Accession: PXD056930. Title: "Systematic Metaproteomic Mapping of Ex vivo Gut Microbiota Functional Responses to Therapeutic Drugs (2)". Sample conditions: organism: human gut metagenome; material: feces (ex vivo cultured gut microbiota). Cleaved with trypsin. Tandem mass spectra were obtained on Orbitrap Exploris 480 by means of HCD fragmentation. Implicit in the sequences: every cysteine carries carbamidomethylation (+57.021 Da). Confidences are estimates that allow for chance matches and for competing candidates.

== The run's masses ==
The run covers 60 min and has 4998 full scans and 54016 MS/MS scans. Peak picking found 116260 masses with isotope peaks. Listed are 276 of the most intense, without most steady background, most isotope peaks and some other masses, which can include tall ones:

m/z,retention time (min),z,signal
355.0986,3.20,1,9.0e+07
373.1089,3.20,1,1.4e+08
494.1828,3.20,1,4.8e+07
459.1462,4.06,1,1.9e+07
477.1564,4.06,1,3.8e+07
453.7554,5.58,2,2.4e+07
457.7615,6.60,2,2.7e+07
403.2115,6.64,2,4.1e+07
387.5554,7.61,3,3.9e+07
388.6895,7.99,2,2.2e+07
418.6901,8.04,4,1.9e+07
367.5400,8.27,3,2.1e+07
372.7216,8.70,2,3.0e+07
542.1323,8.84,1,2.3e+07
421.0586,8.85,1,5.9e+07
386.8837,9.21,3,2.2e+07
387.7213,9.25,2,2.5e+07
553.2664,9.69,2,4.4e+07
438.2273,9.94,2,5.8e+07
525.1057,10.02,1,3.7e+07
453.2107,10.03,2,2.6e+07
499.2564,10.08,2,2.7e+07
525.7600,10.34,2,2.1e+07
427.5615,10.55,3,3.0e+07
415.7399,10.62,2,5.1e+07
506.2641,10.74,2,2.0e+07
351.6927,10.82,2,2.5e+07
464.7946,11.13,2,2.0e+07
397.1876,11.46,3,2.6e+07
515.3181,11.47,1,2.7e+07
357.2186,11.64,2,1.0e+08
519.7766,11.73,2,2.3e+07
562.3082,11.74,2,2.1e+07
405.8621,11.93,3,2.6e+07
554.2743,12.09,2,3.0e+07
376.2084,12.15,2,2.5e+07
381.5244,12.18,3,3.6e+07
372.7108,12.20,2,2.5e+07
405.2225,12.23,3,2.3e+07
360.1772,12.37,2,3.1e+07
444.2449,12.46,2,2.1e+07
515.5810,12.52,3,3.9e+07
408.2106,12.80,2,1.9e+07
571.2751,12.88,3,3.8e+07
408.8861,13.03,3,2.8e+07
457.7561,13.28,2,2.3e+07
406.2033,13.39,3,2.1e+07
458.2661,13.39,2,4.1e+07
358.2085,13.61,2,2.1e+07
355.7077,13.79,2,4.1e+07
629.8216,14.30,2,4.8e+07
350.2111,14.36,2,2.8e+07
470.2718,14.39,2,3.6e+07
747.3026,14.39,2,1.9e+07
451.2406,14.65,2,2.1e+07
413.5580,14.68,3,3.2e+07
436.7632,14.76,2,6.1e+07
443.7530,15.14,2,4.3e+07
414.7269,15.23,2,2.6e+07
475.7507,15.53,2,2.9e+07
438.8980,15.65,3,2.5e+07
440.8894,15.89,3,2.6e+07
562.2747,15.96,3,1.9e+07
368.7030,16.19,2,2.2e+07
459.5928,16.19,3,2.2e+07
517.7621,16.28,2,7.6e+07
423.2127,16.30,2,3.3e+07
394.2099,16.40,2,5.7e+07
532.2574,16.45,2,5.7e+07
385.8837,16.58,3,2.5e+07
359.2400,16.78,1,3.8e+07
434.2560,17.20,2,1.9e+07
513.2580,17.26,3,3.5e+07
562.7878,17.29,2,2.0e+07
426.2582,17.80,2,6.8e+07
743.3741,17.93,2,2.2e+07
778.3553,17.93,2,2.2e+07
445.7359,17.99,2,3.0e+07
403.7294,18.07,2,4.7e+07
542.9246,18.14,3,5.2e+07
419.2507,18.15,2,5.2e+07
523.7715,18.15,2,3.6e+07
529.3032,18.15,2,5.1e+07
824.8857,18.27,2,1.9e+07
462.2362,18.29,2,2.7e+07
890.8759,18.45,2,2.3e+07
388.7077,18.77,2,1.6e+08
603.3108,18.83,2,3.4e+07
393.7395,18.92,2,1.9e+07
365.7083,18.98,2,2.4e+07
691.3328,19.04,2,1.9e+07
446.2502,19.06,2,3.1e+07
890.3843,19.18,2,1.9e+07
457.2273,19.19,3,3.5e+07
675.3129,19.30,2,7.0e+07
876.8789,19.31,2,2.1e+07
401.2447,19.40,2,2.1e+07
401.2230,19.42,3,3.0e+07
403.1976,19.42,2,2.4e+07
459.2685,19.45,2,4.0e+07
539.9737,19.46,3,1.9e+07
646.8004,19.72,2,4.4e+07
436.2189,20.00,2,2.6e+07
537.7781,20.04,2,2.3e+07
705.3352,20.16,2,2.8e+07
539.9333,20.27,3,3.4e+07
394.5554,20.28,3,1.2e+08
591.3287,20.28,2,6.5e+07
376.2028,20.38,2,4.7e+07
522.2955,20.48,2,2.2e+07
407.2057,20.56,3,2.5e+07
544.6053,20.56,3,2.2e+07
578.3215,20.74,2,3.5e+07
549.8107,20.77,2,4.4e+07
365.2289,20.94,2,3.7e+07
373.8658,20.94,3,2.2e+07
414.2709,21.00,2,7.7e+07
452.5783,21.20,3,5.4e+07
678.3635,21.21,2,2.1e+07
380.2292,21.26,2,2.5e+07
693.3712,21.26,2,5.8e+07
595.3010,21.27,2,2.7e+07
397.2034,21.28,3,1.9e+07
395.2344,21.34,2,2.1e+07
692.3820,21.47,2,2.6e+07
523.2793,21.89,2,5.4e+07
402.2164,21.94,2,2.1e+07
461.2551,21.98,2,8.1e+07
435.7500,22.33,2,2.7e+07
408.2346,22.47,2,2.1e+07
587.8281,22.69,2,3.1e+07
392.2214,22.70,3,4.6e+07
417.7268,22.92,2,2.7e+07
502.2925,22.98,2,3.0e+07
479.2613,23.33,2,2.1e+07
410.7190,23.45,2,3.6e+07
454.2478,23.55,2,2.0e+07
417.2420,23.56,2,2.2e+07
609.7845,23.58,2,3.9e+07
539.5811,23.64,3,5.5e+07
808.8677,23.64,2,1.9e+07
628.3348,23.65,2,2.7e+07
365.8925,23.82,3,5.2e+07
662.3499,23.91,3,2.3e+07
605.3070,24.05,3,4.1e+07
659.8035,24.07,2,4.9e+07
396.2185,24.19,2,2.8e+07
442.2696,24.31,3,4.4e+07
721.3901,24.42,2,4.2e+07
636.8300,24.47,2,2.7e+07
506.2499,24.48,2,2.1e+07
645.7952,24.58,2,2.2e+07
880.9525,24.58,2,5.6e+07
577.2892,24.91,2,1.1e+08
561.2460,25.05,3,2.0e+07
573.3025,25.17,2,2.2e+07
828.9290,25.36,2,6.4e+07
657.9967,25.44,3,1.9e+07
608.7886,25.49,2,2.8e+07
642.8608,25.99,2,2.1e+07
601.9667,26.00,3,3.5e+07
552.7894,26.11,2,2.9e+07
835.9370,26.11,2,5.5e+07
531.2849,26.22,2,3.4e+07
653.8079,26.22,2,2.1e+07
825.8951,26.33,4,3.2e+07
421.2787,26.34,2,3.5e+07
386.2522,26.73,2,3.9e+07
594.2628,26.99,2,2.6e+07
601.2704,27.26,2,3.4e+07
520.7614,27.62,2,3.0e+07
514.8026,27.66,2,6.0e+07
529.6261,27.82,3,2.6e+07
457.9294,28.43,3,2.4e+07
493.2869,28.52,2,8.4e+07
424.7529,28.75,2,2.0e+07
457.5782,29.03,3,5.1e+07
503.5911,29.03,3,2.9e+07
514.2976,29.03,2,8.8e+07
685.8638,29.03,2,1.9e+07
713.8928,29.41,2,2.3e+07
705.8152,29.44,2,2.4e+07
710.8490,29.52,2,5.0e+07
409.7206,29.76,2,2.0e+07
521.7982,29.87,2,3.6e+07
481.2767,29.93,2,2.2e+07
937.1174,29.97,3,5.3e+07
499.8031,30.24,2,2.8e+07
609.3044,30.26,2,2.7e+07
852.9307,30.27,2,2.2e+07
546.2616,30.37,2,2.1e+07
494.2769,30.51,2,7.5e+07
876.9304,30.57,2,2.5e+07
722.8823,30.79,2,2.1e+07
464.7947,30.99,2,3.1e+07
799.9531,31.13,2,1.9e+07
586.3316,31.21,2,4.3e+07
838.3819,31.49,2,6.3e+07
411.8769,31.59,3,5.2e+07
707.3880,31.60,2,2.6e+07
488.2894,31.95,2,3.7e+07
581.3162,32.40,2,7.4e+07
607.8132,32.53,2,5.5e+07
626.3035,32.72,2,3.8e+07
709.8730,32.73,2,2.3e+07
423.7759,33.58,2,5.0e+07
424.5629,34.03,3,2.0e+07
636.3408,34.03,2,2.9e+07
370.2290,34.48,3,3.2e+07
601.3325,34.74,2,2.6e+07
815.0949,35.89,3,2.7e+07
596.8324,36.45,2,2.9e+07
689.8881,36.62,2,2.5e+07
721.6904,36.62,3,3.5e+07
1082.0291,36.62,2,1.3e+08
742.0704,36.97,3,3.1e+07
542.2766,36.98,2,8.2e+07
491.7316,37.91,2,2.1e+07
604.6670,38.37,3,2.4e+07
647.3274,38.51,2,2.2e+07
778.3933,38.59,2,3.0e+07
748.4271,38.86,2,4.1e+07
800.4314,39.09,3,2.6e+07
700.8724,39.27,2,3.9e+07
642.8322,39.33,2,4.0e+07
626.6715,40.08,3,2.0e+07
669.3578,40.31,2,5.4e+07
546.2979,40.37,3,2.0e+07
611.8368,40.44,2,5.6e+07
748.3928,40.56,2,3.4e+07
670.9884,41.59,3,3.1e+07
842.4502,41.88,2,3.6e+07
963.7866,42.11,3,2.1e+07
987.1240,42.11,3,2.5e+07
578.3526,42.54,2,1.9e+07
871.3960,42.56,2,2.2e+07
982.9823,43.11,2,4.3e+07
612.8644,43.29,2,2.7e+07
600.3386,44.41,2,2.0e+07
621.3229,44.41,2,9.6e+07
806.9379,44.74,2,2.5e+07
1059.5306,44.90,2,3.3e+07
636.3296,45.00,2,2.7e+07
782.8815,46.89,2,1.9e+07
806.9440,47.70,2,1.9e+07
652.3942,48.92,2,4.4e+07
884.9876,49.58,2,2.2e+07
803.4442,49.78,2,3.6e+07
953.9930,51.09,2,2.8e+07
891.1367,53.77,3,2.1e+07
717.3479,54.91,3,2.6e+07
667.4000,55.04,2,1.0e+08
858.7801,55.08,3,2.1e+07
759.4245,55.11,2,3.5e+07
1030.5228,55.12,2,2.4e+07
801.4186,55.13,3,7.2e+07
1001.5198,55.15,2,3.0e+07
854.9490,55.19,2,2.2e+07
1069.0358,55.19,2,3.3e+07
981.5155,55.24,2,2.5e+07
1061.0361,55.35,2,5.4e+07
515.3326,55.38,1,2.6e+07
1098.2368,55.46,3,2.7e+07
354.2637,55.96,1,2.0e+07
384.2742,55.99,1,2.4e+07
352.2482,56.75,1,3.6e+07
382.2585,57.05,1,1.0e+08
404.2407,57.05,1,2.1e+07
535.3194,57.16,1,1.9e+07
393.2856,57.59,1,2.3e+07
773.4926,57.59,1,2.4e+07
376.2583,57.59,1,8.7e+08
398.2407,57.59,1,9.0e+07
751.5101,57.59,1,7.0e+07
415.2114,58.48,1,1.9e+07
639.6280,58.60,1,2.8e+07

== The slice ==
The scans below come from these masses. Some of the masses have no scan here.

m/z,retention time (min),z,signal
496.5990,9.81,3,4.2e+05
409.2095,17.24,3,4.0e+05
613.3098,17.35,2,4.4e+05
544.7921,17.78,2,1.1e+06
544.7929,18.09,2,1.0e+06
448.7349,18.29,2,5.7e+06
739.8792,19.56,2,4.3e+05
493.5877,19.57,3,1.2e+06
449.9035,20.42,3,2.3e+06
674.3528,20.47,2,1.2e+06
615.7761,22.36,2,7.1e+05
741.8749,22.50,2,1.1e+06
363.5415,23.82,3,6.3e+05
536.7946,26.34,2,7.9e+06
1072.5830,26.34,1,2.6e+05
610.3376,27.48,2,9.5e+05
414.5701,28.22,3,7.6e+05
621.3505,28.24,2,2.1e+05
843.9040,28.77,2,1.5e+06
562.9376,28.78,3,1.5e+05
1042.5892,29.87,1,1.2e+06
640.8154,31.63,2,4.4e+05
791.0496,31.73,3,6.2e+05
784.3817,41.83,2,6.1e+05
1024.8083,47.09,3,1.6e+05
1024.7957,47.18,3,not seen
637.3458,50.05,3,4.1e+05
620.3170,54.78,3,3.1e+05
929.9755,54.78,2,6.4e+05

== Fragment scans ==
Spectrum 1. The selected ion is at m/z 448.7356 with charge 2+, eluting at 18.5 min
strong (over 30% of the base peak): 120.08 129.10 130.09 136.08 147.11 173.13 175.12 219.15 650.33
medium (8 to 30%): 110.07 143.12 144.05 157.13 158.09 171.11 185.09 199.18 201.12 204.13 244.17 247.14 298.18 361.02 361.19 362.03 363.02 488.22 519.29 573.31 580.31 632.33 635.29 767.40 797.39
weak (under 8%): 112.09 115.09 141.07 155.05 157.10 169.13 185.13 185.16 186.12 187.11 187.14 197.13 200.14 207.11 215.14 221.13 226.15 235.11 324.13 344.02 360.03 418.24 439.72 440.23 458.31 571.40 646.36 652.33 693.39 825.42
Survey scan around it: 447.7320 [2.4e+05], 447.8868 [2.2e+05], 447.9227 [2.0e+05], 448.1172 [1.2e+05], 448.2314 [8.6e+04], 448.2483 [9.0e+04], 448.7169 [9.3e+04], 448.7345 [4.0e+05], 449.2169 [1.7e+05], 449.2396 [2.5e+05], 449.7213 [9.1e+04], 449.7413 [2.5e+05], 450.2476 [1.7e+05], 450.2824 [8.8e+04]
ID: VFMTATAR
Probability correct: 0.99
Next best: nothing close
Fragment assignments:
ion	m/z
immonium R-NH3	112.09
immonium F	120.08
y1-NH3	158.09
y1	175.12
a2	219.15
b2	247.14
y4	418.24
y5	519.29
y6	650.33
y7	797.39

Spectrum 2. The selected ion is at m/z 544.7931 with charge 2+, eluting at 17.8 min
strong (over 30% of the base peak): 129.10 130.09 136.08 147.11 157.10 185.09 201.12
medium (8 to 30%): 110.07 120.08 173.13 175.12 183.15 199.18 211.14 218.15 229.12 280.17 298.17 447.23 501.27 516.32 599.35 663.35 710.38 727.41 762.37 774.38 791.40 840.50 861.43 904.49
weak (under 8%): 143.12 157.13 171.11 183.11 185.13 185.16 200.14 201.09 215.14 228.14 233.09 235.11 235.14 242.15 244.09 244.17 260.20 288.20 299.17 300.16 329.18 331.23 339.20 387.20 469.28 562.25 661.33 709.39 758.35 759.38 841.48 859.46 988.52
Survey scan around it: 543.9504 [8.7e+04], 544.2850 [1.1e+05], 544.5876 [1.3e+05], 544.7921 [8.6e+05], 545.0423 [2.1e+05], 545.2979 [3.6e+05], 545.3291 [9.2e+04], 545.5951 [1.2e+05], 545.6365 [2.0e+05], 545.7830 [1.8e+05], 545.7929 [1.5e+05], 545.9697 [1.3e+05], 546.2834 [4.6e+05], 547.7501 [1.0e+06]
ID: SPLQM(ox)GGALAK
Probability correct: 0.99
Next best: nothing close
Fragment assignments:
ion	m/z
y1-H2O	129.10
y1-NH3	130.09
y1	147.11
a2	157.10
b2	185.09
y2-H2O	200.14
y2-NH3	201.12
y2	218.15
internal GAL	242.15
b3-H2O	280.17
b3	298.17
internal GGAL	299.17
y3	331.23
internal PLQ	339.20
y10-CH4SO++	469.28
y10++	501.27
y6	516.32
y7-CH4SO	599.35
y7	663.35
y8-CH4SO	727.41
b8	758.35
y8-NH3	774.38
y8	791.40
y9-CH4SO	840.50
y9	904.49

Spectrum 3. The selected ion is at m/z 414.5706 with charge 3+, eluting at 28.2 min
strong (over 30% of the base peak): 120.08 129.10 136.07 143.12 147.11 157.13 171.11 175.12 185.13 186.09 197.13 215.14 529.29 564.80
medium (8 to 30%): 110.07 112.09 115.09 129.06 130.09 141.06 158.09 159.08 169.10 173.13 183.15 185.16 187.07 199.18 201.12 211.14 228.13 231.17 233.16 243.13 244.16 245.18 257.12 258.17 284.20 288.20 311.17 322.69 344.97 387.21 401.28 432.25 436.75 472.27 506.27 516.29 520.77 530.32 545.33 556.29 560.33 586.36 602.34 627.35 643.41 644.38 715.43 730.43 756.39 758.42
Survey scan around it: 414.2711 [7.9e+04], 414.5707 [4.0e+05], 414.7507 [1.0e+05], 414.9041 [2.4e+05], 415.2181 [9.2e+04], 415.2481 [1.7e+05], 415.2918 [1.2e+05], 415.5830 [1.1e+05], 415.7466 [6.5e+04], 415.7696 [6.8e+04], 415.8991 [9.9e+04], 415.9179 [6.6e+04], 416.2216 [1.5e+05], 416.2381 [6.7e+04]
ID: LANAVEEALRR
Probability correct: 0.99
Next best: nothing close
Fragment assignments:
ion	m/z
immonium R-NH3	112.09
a2	157.13
y1-NH3	158.09
y1	175.12
b2	185.13
internal ANA	257.12
y4++	258.17
y5++	322.69
y6++	387.21
y7++	436.75
y8++	472.27
y9-NH3++	520.77
y9++	529.29
y10-NH3++	556.29
y10++	564.80
y5-NH3	627.35
y5	644.38
y6-NH3	756.39

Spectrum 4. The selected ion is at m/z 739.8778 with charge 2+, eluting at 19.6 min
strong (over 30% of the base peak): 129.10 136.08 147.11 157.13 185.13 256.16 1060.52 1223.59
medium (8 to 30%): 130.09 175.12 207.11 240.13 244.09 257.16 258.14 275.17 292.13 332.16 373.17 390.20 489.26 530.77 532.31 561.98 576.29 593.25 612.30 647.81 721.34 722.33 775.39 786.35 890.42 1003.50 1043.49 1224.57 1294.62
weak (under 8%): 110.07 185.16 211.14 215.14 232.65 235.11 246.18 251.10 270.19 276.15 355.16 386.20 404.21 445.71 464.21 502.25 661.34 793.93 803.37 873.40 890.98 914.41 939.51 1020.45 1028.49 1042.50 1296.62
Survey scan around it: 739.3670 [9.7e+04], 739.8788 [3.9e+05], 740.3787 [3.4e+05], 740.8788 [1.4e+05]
ID: ALAYGLDNEKEQK
Probability correct: 0.99
Next best: nothing close
Fragment assignments:
ion	m/z
y1-H2O	129.10
y1-NH3	130.09
immonium Y	136.08
y1	147.11
a2	157.13
b2	185.13
internal AY-CO	207.11
internal AY	235.11
internal NE	244.09
b3	256.16
y2-NH3	258.14
y2	275.17
internal AYG	292.13
y3-H2O	386.20
y3	404.21
y7++	445.71
y8++	502.25
y9++	530.77
y4	532.31
y10++	612.30
y11++	647.81
y5	661.34
y6	775.39
y7-NH3	873.40
y7	890.42
y8	1003.50
y9-H2O	1042.50
y9-NH3	1043.49
y9	1060.52
y10	1223.59
y11	1294.62

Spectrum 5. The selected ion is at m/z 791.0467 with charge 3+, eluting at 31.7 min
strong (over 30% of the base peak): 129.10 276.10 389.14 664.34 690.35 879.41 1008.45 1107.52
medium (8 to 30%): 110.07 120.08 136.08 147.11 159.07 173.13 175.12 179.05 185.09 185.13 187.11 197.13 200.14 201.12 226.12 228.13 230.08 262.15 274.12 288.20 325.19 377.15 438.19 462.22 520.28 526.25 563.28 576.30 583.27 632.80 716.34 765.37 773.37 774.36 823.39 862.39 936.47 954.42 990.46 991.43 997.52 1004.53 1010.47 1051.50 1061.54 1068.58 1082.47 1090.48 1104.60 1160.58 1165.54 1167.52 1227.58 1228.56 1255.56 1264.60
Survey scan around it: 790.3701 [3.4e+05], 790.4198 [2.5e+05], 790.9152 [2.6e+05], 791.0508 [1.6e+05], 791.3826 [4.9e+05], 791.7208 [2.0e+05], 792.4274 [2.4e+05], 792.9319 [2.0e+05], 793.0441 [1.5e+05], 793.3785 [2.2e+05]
ID: LEHTIDNLDNVVENTTTAESR
Probability correct: 0.99
Next best: nothing close
Fragment assignments:
ion	m/z
immonium H	110.07
y1	175.12
y2	262.15
y4	462.22
b9++	526.25
y5	563.28
b10++	583.27
b11++	632.80
y6	664.34
y7	765.37
b7	823.39
y8-NH3	862.39
y8	879.41
b8	936.47
y9-H2O	990.46
y9-NH3	991.43
y9	1008.45
b9	1051.50
y10-NH3	1090.48
y10	1107.52
b10	1165.54
b11	1264.60

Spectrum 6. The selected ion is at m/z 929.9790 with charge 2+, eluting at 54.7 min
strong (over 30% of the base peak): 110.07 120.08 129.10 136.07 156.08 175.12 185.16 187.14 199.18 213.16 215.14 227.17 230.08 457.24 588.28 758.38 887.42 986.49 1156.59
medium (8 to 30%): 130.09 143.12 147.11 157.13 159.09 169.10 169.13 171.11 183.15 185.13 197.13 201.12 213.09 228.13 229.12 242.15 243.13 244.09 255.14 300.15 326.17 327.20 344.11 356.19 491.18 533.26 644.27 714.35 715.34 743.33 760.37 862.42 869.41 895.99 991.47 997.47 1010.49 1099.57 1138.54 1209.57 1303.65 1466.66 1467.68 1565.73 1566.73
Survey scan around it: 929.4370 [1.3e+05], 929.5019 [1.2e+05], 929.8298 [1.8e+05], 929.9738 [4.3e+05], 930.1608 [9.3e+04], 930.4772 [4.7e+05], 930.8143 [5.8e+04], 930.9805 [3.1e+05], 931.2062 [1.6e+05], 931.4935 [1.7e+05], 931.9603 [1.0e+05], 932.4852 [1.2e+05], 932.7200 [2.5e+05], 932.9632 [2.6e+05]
ID: VINDNFGIVEGLMTTVH
Probability correct: 0.90
Next best: nothing close
Fragment assignments:
ion	m/z
immonium H	110.07
immonium F	120.08
internal GI-CO	143.12
y1	156.08
internal GI	171.11
a2	185.16
internal TV	201.12
b2	213.16
internal IN	228.13
internal VE	229.12
internal ND	230.08
y2	255.14
internal EGL	300.15
b3	327.20
internal NDN	344.11
y3	356.19
y4	457.24
y5	588.28
b7-NH3	743.33
y7	758.38
y8-H2O	869.41
y8	887.42
y9	986.49
y10	1099.57
y11	1156.59
y12	1303.65

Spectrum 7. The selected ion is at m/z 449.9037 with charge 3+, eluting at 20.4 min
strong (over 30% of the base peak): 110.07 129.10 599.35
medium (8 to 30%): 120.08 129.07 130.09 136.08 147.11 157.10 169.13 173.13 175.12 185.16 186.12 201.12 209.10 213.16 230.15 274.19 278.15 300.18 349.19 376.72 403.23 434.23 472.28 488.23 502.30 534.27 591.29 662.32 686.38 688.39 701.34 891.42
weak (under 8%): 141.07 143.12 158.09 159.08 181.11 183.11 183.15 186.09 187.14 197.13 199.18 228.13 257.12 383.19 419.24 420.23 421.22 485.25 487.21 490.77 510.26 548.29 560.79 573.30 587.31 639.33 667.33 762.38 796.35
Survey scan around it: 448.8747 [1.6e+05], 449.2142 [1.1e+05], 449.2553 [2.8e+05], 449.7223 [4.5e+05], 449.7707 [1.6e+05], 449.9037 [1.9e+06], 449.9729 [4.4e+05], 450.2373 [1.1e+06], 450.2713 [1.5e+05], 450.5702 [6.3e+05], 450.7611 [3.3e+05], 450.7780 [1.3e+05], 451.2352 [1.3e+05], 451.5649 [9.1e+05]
ID: AGVTKEDINAAMK
Probability correct: 0.99
Next best: nothing close
Fragment assignments:
ion	m/z
b2	129.07
y1-H2O	129.10
y1-NH3	130.09
y1	147.11
b3	228.13
y2	278.15
y3	349.19
y4	420.23
y9++	510.26
y5	534.27
y10++	560.79
b7	701.34
y7	762.38
y8	891.42

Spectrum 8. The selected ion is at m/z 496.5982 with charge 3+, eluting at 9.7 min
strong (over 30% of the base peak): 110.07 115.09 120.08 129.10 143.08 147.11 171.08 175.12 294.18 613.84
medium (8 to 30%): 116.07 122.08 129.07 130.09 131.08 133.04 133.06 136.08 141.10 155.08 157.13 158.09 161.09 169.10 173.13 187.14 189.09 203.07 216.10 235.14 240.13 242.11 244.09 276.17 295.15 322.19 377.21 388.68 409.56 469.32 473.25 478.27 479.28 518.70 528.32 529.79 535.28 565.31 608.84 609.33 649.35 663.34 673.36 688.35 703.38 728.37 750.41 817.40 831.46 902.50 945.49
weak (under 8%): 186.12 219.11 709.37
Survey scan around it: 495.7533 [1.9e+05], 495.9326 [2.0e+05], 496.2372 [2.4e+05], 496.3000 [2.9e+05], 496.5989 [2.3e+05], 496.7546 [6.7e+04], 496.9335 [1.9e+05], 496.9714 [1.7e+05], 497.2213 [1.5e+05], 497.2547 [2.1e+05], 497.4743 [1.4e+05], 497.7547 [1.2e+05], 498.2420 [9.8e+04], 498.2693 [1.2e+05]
ID: STAPALKECPQKR via the M+2 peak
Probability correct: 0.90
Next best: nothing close
Fragment assignments:
ion	m/z
immonium C(cam)	133.04
y1-NH3	158.09
a2	161.09
b2-H2O	171.08
y1	175.12
b2	189.09
internal APA	240.13
b3-H2O	242.11
y10+++	409.56
y7++	473.25
y4	528.32
y8++	529.79
y9++	565.31
y10++	613.84
y11++	649.35
y5	688.35
y6	817.40
y7	945.49

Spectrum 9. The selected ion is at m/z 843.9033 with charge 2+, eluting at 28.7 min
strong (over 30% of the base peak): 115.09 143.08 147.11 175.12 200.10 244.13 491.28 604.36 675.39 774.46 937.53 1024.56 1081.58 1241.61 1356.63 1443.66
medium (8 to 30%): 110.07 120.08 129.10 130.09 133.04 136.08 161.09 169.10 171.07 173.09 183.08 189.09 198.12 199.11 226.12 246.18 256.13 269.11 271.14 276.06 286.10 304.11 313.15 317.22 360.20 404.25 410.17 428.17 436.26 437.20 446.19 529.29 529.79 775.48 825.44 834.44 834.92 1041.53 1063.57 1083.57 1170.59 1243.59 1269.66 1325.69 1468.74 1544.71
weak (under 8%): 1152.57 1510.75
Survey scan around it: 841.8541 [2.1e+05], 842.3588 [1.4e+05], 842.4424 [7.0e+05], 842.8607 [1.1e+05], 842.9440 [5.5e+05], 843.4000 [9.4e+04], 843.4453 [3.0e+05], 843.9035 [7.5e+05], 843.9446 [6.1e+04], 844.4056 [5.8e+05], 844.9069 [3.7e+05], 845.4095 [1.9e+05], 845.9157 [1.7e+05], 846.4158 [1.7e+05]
ID: AATSDCGSYVALSSAVK
Probability correct: 0.99
Next best: nothing close
Fragment assignments:
ion	m/z
a2	115.09
y1-H2O	129.10
y1-NH3	130.09
immonium C(cam)	133.04
immonium Y	136.08
b2	143.08
y1	147.11
internal TS-CO	161.09
internal TS-H2O	171.07
internal AT	173.09
internal TS	189.09
b3-H2O	226.12
b3	244.13
y2	246.18
internal DC	276.06
internal TSD-H2O	286.10
internal TSD	304.11
b4-H2O	313.15
y3	317.22
y4	404.25
b5-H2O	428.17
b5	446.19
y5	491.28
y6	604.36
y7	675.39
y8	774.46
y9	937.53
y10	1024.56
y11-H2O	1063.57
y11	1081.58
y12	1241.61
y13	1356.63
y14	1443.66
y15	1544.71

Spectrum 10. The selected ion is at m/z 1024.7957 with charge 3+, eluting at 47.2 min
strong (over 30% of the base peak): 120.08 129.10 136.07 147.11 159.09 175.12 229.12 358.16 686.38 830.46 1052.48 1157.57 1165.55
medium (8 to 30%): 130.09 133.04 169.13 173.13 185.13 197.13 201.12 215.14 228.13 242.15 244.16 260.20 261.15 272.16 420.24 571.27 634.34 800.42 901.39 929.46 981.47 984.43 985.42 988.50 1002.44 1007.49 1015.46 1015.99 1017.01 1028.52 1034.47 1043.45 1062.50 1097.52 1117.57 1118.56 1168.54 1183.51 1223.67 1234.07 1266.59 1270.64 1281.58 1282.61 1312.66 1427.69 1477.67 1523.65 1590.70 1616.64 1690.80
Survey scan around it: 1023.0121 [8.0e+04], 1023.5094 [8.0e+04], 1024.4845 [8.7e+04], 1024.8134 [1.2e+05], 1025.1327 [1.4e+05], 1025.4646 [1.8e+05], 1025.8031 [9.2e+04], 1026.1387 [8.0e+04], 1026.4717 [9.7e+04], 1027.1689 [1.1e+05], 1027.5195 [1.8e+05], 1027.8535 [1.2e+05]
ID: HYIN(deam)GEWTPSEDDAWIEVENPATLER
Probability correct: 0.80
Next best: nothing close
Fragment assignments:
ion	m/z
immonium Y	136.07
immonium W	159.09
y1	175.12
b6++	358.16
y6	686.38
y7	800.42
b7	901.39
y8	929.46
b8-H2O	984.43
b8-NH3	985.42
b8	1002.44
y9	1028.52
y10	1157.57
y11	1270.64
b14	1616.64

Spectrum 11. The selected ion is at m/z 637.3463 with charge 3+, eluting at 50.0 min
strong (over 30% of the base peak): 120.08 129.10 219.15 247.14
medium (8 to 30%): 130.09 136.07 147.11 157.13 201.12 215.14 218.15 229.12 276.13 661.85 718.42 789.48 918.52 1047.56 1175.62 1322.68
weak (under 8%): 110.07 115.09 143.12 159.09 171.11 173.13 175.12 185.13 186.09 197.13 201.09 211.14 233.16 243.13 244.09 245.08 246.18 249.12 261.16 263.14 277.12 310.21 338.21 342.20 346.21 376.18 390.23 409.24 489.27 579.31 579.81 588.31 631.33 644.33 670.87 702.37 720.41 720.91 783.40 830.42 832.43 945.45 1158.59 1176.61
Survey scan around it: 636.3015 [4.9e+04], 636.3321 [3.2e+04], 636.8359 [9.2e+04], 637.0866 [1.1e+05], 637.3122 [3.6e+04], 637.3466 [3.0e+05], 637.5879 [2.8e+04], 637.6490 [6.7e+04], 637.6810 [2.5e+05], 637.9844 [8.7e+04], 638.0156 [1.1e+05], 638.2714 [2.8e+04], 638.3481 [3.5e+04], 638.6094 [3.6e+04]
ID: VFVEIFQEEASKLTAAK
Probability correct: 0.99
Next best: nothing close
Fragment assignments:
ion	m/z
immonium F	120.08
y1-H2O	129.10
y1-NH3	130.09
y1	147.11
internal LT-H2O	197.13
internal EA	201.09
y2-NH3	201.12
internal LT	215.14
y2	218.15
a2	219.15
internal VE	229.12
internal IF-CO	233.16
internal EI	243.13
b2	247.14
internal IF	261.16
internal FQ	276.13
internal VEI	342.20
b3	346.21
internal FVE	376.18
y4	390.23
internal FVEI	489.27
y11-H2O++	579.31
y11-H2O++ isotope	579.81
y11++	588.31
y12++	661.85
y8	789.48
y15++	832.43
y9	918.52
y10	1047.56
y11-NH3	1158.59
y11	1175.62
y12	1322.68

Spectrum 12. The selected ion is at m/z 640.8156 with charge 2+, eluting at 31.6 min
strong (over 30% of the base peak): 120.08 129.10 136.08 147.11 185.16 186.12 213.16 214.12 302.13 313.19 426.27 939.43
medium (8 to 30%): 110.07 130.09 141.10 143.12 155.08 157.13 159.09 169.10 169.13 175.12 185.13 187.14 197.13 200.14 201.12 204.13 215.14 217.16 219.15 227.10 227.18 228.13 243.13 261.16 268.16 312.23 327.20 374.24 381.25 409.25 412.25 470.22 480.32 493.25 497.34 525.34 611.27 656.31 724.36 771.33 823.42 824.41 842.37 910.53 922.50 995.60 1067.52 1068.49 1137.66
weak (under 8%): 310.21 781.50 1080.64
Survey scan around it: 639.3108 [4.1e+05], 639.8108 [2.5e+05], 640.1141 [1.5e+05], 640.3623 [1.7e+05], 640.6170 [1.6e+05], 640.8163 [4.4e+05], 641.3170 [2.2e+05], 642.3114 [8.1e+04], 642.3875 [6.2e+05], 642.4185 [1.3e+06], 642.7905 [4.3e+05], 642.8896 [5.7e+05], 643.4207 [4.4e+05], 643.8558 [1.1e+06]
ID: VLEPADYGFGGR
Probability correct: 0.99
Next best: nothing close
Fragment assignments:
ion	m/z
immonium F	120.08
immonium Y	136.08
y1	175.12
a2	185.16
b2	213.16
y9++	470.22
y5	493.25
y6	656.31
y7	771.33
y8	842.37
y9	939.43

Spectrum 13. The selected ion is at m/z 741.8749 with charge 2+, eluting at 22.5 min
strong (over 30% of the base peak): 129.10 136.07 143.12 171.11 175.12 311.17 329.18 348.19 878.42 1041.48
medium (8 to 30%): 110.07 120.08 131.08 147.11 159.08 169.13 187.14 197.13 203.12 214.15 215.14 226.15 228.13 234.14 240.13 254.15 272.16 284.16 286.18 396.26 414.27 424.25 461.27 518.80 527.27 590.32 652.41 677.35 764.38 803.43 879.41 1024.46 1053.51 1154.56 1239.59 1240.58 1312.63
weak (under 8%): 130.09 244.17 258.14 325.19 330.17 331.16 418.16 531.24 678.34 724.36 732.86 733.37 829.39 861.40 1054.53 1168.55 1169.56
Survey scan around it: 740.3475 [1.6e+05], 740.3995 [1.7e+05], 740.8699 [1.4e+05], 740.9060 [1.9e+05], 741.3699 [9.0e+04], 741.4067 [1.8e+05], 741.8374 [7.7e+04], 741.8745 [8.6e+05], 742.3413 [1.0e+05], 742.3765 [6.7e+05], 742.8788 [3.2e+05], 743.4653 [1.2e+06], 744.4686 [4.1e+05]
ID: AVGTIYNSSEINSK
Probability correct: 0.99
Next best: nothing close
Fragment assignments:
ion	m/z
y1-H2O	129.10
y1-NH3	130.09
internal GT-CO	131.08
immonium Y	136.07
a2	143.12
y1	147.11
internal GT	159.08
b2	171.11
internal TI-CO	187.14
internal TI-H2O	197.13
internal TI	215.14
b3	228.13
y2	234.14
internal VGT-H2O	240.13
internal GTI-H2O	254.15
internal VGT	258.14
internal GTI	272.16
b4-H2O	311.17
b4	329.18
y3-H2O	330.17
y3-NH3	331.16
y3	348.19
internal NSSE	418.16
b5-H2O	424.25
y4	461.27
y7	764.38
y8-NH3	861.40
y8	878.42
y9-NH3	1024.46
y9	1041.48
y10	1154.56
y12	1312.63

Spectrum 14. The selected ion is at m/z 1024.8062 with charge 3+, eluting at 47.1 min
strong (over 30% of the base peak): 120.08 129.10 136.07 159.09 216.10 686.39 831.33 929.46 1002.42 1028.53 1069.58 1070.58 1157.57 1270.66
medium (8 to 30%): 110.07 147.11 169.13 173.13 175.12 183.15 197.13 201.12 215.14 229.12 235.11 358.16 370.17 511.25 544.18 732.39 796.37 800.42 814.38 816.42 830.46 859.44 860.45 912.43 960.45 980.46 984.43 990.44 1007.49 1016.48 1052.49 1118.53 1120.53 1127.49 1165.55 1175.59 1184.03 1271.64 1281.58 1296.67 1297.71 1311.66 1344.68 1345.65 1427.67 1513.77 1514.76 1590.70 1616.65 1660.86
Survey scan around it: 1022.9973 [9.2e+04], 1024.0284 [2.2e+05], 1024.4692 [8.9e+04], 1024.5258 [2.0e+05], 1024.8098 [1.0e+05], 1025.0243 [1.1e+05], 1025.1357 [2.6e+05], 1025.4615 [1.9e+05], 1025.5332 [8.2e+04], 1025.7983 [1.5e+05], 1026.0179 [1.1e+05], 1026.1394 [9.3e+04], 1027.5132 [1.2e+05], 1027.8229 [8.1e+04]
ID: HYIN(deam)GEWTPSEDDAWIEVENPATLER
Probability correct: 0.80
Next best: nothing close
Fragment assignments:
ion	m/z
immonium H	110.07
immonium Y	136.07
immonium W	159.09
y1	175.12
b6++	358.16
y6	686.39
y7	800.42
y8-NH3	912.43
y8	929.46
b8-H2O	984.43
b8	1002.42
y9	1028.53
y10	1157.57
y11	1270.66
b14	1616.65

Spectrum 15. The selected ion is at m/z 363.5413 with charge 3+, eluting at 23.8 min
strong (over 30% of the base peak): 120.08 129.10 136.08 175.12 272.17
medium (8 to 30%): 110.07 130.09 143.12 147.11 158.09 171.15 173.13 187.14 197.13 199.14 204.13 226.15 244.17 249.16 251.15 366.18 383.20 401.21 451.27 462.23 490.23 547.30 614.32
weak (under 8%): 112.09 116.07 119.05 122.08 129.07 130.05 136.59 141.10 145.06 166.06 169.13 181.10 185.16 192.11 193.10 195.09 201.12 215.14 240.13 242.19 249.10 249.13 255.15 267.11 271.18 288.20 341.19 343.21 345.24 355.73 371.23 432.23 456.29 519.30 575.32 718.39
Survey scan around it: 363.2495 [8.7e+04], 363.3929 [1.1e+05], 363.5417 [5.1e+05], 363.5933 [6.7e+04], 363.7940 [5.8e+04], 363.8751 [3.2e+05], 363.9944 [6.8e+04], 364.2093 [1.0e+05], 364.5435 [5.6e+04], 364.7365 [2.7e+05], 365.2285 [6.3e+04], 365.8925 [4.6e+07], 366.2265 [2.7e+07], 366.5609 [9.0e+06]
ID: LKEFGIEPR
Probability correct: 0.98
Next best: nothing close
Fragment assignments:
ion	m/z
immonium R-NH3	112.09
immonium F	120.08
y2++	136.59
y1-NH3	158.09
y1	175.12
y3-H2O++	192.11
y6+++	240.13
b2	242.19
y2-NH3	255.15
y2	272.17
b3	371.23
y3-H2O	383.20
y3	401.21
b5	575.32
y6	718.39

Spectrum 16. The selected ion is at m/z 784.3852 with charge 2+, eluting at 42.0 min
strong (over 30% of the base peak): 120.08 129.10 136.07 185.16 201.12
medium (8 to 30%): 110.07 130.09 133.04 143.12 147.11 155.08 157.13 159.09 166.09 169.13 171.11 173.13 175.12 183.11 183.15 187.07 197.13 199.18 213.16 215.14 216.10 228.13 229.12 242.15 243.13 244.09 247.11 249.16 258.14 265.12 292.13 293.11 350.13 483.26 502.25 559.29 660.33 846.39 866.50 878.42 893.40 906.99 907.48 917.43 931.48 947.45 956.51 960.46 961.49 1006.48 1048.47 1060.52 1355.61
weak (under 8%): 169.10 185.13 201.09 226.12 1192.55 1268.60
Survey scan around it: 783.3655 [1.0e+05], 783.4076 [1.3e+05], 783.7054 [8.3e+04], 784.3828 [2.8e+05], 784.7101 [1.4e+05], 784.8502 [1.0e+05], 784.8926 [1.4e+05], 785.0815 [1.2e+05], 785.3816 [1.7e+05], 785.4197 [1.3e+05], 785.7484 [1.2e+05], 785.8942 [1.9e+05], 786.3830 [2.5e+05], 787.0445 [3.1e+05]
ID: VIYDAINDVTDAMK
Probability correct: 0.90
Next best: nothing close
Fragment assignments:
ion	m/z
y1-H2O	129.10
y1-NH3	130.09
immonium Y	136.07
y1	147.11
a2	185.16
b2	213.16
internal YDA	350.13
y8	893.40
y9	1006.48
y11	1192.55
y12	1355.61

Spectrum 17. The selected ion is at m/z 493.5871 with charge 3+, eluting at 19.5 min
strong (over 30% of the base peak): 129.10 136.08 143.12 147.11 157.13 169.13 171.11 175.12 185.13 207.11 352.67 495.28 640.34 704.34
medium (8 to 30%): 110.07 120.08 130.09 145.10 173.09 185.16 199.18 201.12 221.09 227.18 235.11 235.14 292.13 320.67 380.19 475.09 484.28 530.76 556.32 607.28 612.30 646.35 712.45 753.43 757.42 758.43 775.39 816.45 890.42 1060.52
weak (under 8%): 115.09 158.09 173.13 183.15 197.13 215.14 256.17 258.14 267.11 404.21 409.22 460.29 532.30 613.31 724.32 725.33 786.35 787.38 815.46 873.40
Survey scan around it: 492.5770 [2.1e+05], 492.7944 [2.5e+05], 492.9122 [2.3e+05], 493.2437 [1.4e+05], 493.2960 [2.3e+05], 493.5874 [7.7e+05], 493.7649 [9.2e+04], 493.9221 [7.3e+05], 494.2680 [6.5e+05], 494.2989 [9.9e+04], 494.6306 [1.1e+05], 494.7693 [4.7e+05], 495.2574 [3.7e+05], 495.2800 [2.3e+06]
The same neutral mass as scan 4, in a different charge state and at about the same time. The peaks in common include scan 4's y1, y3, y4, y6, y7, y9, y9++ and y10++.
ID: ALAYGLDNEKEQK
Probability correct: 0.99
Next best: nothing close
Fragment assignments:
ion	m/z
y1-H2O	129.10
y1-NH3	130.09
immonium Y	136.08
y1	147.11
a2	157.13
b2	185.13
b3	256.17
y2-NH3	258.14
internal AYG	292.13
y3	404.21
y9++	530.76
y4	532.30
y10++	612.30
y6	775.39
y7-NH3	873.40
y7	890.42
y9	1060.52

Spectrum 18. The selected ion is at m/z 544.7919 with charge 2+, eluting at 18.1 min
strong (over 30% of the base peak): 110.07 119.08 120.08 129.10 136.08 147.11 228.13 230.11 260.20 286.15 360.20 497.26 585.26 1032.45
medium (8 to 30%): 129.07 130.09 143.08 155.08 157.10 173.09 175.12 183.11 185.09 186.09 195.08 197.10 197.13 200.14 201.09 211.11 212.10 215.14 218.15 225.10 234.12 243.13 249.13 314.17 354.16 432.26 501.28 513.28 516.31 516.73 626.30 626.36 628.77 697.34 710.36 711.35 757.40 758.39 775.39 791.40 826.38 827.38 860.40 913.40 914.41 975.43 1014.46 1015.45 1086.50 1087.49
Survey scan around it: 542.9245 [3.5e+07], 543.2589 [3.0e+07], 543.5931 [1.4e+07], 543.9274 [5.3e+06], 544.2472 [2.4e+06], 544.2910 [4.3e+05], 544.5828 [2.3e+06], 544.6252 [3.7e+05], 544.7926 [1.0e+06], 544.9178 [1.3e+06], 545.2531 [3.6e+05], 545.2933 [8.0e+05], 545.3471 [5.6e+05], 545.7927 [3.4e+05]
The same precursor as scan 2 and at about the same time. Recurring here: scan 2's b2, y1, y2, y6, y8 and y10++.
ID: SPLQM(ox)GGALAK
Probability correct: 0.90
Next best: nothing close
Fragment assignments:
ion	m/z
y1-H2O	129.10
y1-NH3	130.09
y1	147.11
a2	157.10
b2	185.09
y2-H2O	200.14
y2	218.15
y10++	501.28
y6	516.31
y8	791.40
Further peaks fit a co-eluting peptide: LNFSHGDYAEHGQR (3+, m/z 544.25): y1 175.12, b2 228.13, y3 360.20, y4 497.26, y5 626.30, y6 697.34, y7 860.40, y8 975.43, y9 1032.45

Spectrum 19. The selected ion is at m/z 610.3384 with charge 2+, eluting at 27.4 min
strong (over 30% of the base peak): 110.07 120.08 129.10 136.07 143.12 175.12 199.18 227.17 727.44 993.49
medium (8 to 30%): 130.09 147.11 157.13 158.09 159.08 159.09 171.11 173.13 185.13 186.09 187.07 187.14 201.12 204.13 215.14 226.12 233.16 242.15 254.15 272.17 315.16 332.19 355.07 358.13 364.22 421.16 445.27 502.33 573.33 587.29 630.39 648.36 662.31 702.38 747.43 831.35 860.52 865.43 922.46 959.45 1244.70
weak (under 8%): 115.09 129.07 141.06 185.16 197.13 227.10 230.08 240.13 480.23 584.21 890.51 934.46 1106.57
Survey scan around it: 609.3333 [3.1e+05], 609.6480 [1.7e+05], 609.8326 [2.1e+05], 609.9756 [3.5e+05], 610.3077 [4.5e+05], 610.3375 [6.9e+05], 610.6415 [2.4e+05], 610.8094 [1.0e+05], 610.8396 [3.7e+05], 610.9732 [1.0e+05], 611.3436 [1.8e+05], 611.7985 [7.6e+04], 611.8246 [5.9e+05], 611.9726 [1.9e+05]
ID: LLAGYEQLQGK
Probability correct: 0.99
Next best: nothing close
Fragment assignments:
ion	m/z
y1-H2O	129.10
y1-NH3	130.09
immonium Y	136.07
y1	147.11
a2	199.18
y2	204.13
b2	227.17
internal LAG	242.15
y3-NH3	315.16
y3	332.19
y4	445.27
y5	573.33
y6	702.38
y7	865.43
y8	922.46
y9	993.49
y10	1106.57

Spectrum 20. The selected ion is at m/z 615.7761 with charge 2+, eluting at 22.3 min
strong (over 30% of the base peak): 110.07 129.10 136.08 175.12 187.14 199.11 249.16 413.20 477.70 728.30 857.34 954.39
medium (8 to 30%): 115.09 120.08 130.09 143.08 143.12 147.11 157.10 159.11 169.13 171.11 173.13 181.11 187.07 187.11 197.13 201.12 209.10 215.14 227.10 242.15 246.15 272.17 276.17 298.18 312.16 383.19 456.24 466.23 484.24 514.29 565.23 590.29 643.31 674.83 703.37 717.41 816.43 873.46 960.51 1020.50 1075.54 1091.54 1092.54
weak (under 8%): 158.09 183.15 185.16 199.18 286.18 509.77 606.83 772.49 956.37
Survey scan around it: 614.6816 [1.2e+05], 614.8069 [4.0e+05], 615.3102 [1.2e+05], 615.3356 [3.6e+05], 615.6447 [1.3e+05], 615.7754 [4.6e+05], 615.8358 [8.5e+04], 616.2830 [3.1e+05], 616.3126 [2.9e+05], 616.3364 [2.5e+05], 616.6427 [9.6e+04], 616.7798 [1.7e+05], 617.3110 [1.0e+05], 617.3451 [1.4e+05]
ID: YLPEYCETR
Probability correct: 0.99
Next best: nothing close
Fragment assignments:
ion	m/z
immonium Y	136.08
y1-NH3	158.09
y1	175.12
a2	249.16
y2	276.17
y7++	477.70
y4	565.23
y5	728.30
y6	857.34
y7	954.39

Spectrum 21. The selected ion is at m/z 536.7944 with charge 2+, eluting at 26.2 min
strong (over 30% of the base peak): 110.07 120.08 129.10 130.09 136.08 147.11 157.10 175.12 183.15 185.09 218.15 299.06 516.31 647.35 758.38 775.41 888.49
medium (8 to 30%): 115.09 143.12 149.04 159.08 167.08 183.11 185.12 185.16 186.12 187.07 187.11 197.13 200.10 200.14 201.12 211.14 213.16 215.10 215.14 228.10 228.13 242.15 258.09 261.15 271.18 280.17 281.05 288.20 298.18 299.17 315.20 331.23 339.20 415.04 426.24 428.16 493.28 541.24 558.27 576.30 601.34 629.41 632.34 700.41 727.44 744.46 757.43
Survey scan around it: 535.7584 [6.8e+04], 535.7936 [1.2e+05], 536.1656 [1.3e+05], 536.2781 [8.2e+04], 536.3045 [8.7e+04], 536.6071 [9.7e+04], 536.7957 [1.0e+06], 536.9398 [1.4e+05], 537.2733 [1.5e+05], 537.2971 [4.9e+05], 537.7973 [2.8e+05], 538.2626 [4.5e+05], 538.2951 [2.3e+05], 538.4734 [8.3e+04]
Relative to scan 18, this peptide measures about 16.00 Da lighter. The peaks in common include that scan's b2, y1, y2 and y6. Moved by the same mass, divided by the ion's charge: that scan's y8 to 775.41, y10++ to 493.28.
ID: SPLQMGGALAK
Probability correct: 0.99
Next best: nothing close
Fragment assignments:
ion	m/z
y1-H2O	129.10
y1-NH3	130.09
y1	147.11
a2	157.10
b2-H2O	167.08
internal PL-CO	183.15
b2	185.09
y2-H2O	200.14
y2-NH3	201.12
internal PL	211.14
y2	218.15
internal LQ	242.15
b3-H2O	280.17
b3	298.18
internal GGAL	299.17
y3	331.23
internal PLQ	339.20
b4	426.24
y10++	493.28
y6	516.31
y7	647.35
y8-NH3	758.38
y8	775.41
y9	888.49

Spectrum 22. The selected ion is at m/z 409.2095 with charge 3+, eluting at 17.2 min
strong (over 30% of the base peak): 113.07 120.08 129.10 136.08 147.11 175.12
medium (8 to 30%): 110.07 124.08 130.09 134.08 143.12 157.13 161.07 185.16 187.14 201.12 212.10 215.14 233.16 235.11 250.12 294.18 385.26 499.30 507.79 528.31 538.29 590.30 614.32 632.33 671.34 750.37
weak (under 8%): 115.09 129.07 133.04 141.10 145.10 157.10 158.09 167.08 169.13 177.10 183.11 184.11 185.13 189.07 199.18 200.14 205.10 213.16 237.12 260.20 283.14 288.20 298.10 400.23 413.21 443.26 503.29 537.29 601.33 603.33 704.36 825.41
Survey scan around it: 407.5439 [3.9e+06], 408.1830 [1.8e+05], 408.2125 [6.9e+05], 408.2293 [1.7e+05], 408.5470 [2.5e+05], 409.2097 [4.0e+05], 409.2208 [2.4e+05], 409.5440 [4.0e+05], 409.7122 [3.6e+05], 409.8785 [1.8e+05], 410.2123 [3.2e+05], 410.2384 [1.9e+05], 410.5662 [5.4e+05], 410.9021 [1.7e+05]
ID: GMVICHPGQVK
Probability correct: 0.90
Next best: nothing close
Fragment assignments:
ion	m/z
immonium H	110.07
y1-H2O	129.10
y1-NH3	130.09
immonium C(cam)	133.04
y1	147.11
a2	161.07
b2	189.07
y7++	413.21
y5	528.31
y7	825.41
Further peaks fit a co-eluting peptide: FGDNPIR (2+, m/z 409.71): y1 175.12, b2 205.10, y2 288.20, y3 385.26, y4 499.30, y5 614.32, y6 671.34

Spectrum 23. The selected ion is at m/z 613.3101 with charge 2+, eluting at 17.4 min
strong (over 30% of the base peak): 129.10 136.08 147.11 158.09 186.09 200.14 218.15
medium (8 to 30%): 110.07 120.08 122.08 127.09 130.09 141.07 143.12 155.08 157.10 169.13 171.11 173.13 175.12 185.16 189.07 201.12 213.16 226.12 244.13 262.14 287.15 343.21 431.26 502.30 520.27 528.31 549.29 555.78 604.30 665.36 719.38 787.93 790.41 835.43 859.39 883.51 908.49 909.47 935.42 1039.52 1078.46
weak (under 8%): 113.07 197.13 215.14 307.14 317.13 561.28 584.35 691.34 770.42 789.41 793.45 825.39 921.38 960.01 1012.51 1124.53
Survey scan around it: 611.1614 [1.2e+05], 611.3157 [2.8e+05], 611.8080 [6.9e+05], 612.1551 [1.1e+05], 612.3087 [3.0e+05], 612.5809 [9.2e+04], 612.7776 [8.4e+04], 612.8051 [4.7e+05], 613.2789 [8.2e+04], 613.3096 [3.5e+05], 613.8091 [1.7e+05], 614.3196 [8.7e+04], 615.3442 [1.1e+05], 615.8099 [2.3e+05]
The same neutral mass as scan 22, at another charge and at about the same time. Recurring here: that scan's b2, y1, y5 and y7.
ID: GMVICHPGQVK
Probability correct: 0.95
Next best: nothing close
Fragment assignments:
ion	m/z
immonium H	110.07
y1-H2O	129.10
y1-NH3	130.09
y1	147.11
b2	189.07
y4	431.26
y5	528.31
parent-H2O++	604.30
y6	665.36
y7	825.39
Further peaks fit a co-eluting peptide: NAMDKYAGGVAK (2+, m/z 612.81): b2 186.09, y2 218.15, b3 317.13, y6 502.30, y8 793.45, y10 1039.52

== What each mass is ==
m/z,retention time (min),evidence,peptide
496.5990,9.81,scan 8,STAPALKECPQKR via the M+2 peak
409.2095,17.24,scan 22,GMVICHPGQVK
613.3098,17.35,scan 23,GMVICHPGQVK
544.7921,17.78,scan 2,SPLQM(ox)GGALAK
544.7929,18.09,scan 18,SPLQM(ox)GGALAK
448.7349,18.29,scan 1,VFMTATAR
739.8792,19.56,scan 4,ALAYGLDNEKEQK
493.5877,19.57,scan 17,ALAYGLDNEKEQK
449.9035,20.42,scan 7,AGVTKEDINAAMK
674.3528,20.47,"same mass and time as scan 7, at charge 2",AGVTKEDINAAMK
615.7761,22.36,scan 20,YLPEYCETR
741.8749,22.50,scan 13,AVGTIYNSSEINSK
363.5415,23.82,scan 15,LKEFGIEPR
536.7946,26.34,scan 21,SPLQMGGALAK
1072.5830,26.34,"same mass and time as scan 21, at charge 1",SPLQMGGALAK
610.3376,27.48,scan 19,LLAGYEQLQGK
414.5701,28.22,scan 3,LANAVEEALRR
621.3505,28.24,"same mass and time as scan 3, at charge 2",LANAVEEALRR
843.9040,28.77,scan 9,AATSDCGSYVALSSAVK
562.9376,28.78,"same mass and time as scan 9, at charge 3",AATSDCGSYVALSSAVK
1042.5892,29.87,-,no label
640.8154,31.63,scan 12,VLEPADYGFGGR
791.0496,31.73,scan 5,LEHTIDNLDNVVENTTTAESR
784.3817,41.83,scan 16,VIYDAINDVTDAMK
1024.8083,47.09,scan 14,HYIN(deam)GEWTPSEDDAWIEVENPATLER (uncertain)
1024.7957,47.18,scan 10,HYIN(deam)GEWTPSEDDAWIEVENPATLER (uncertain)
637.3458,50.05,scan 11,VFVEIFQEEASKLTAAK
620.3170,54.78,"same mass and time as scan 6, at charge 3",VINDNFGIVEGLMTTVH
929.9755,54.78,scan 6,VINDNFGIVEGLMTTVH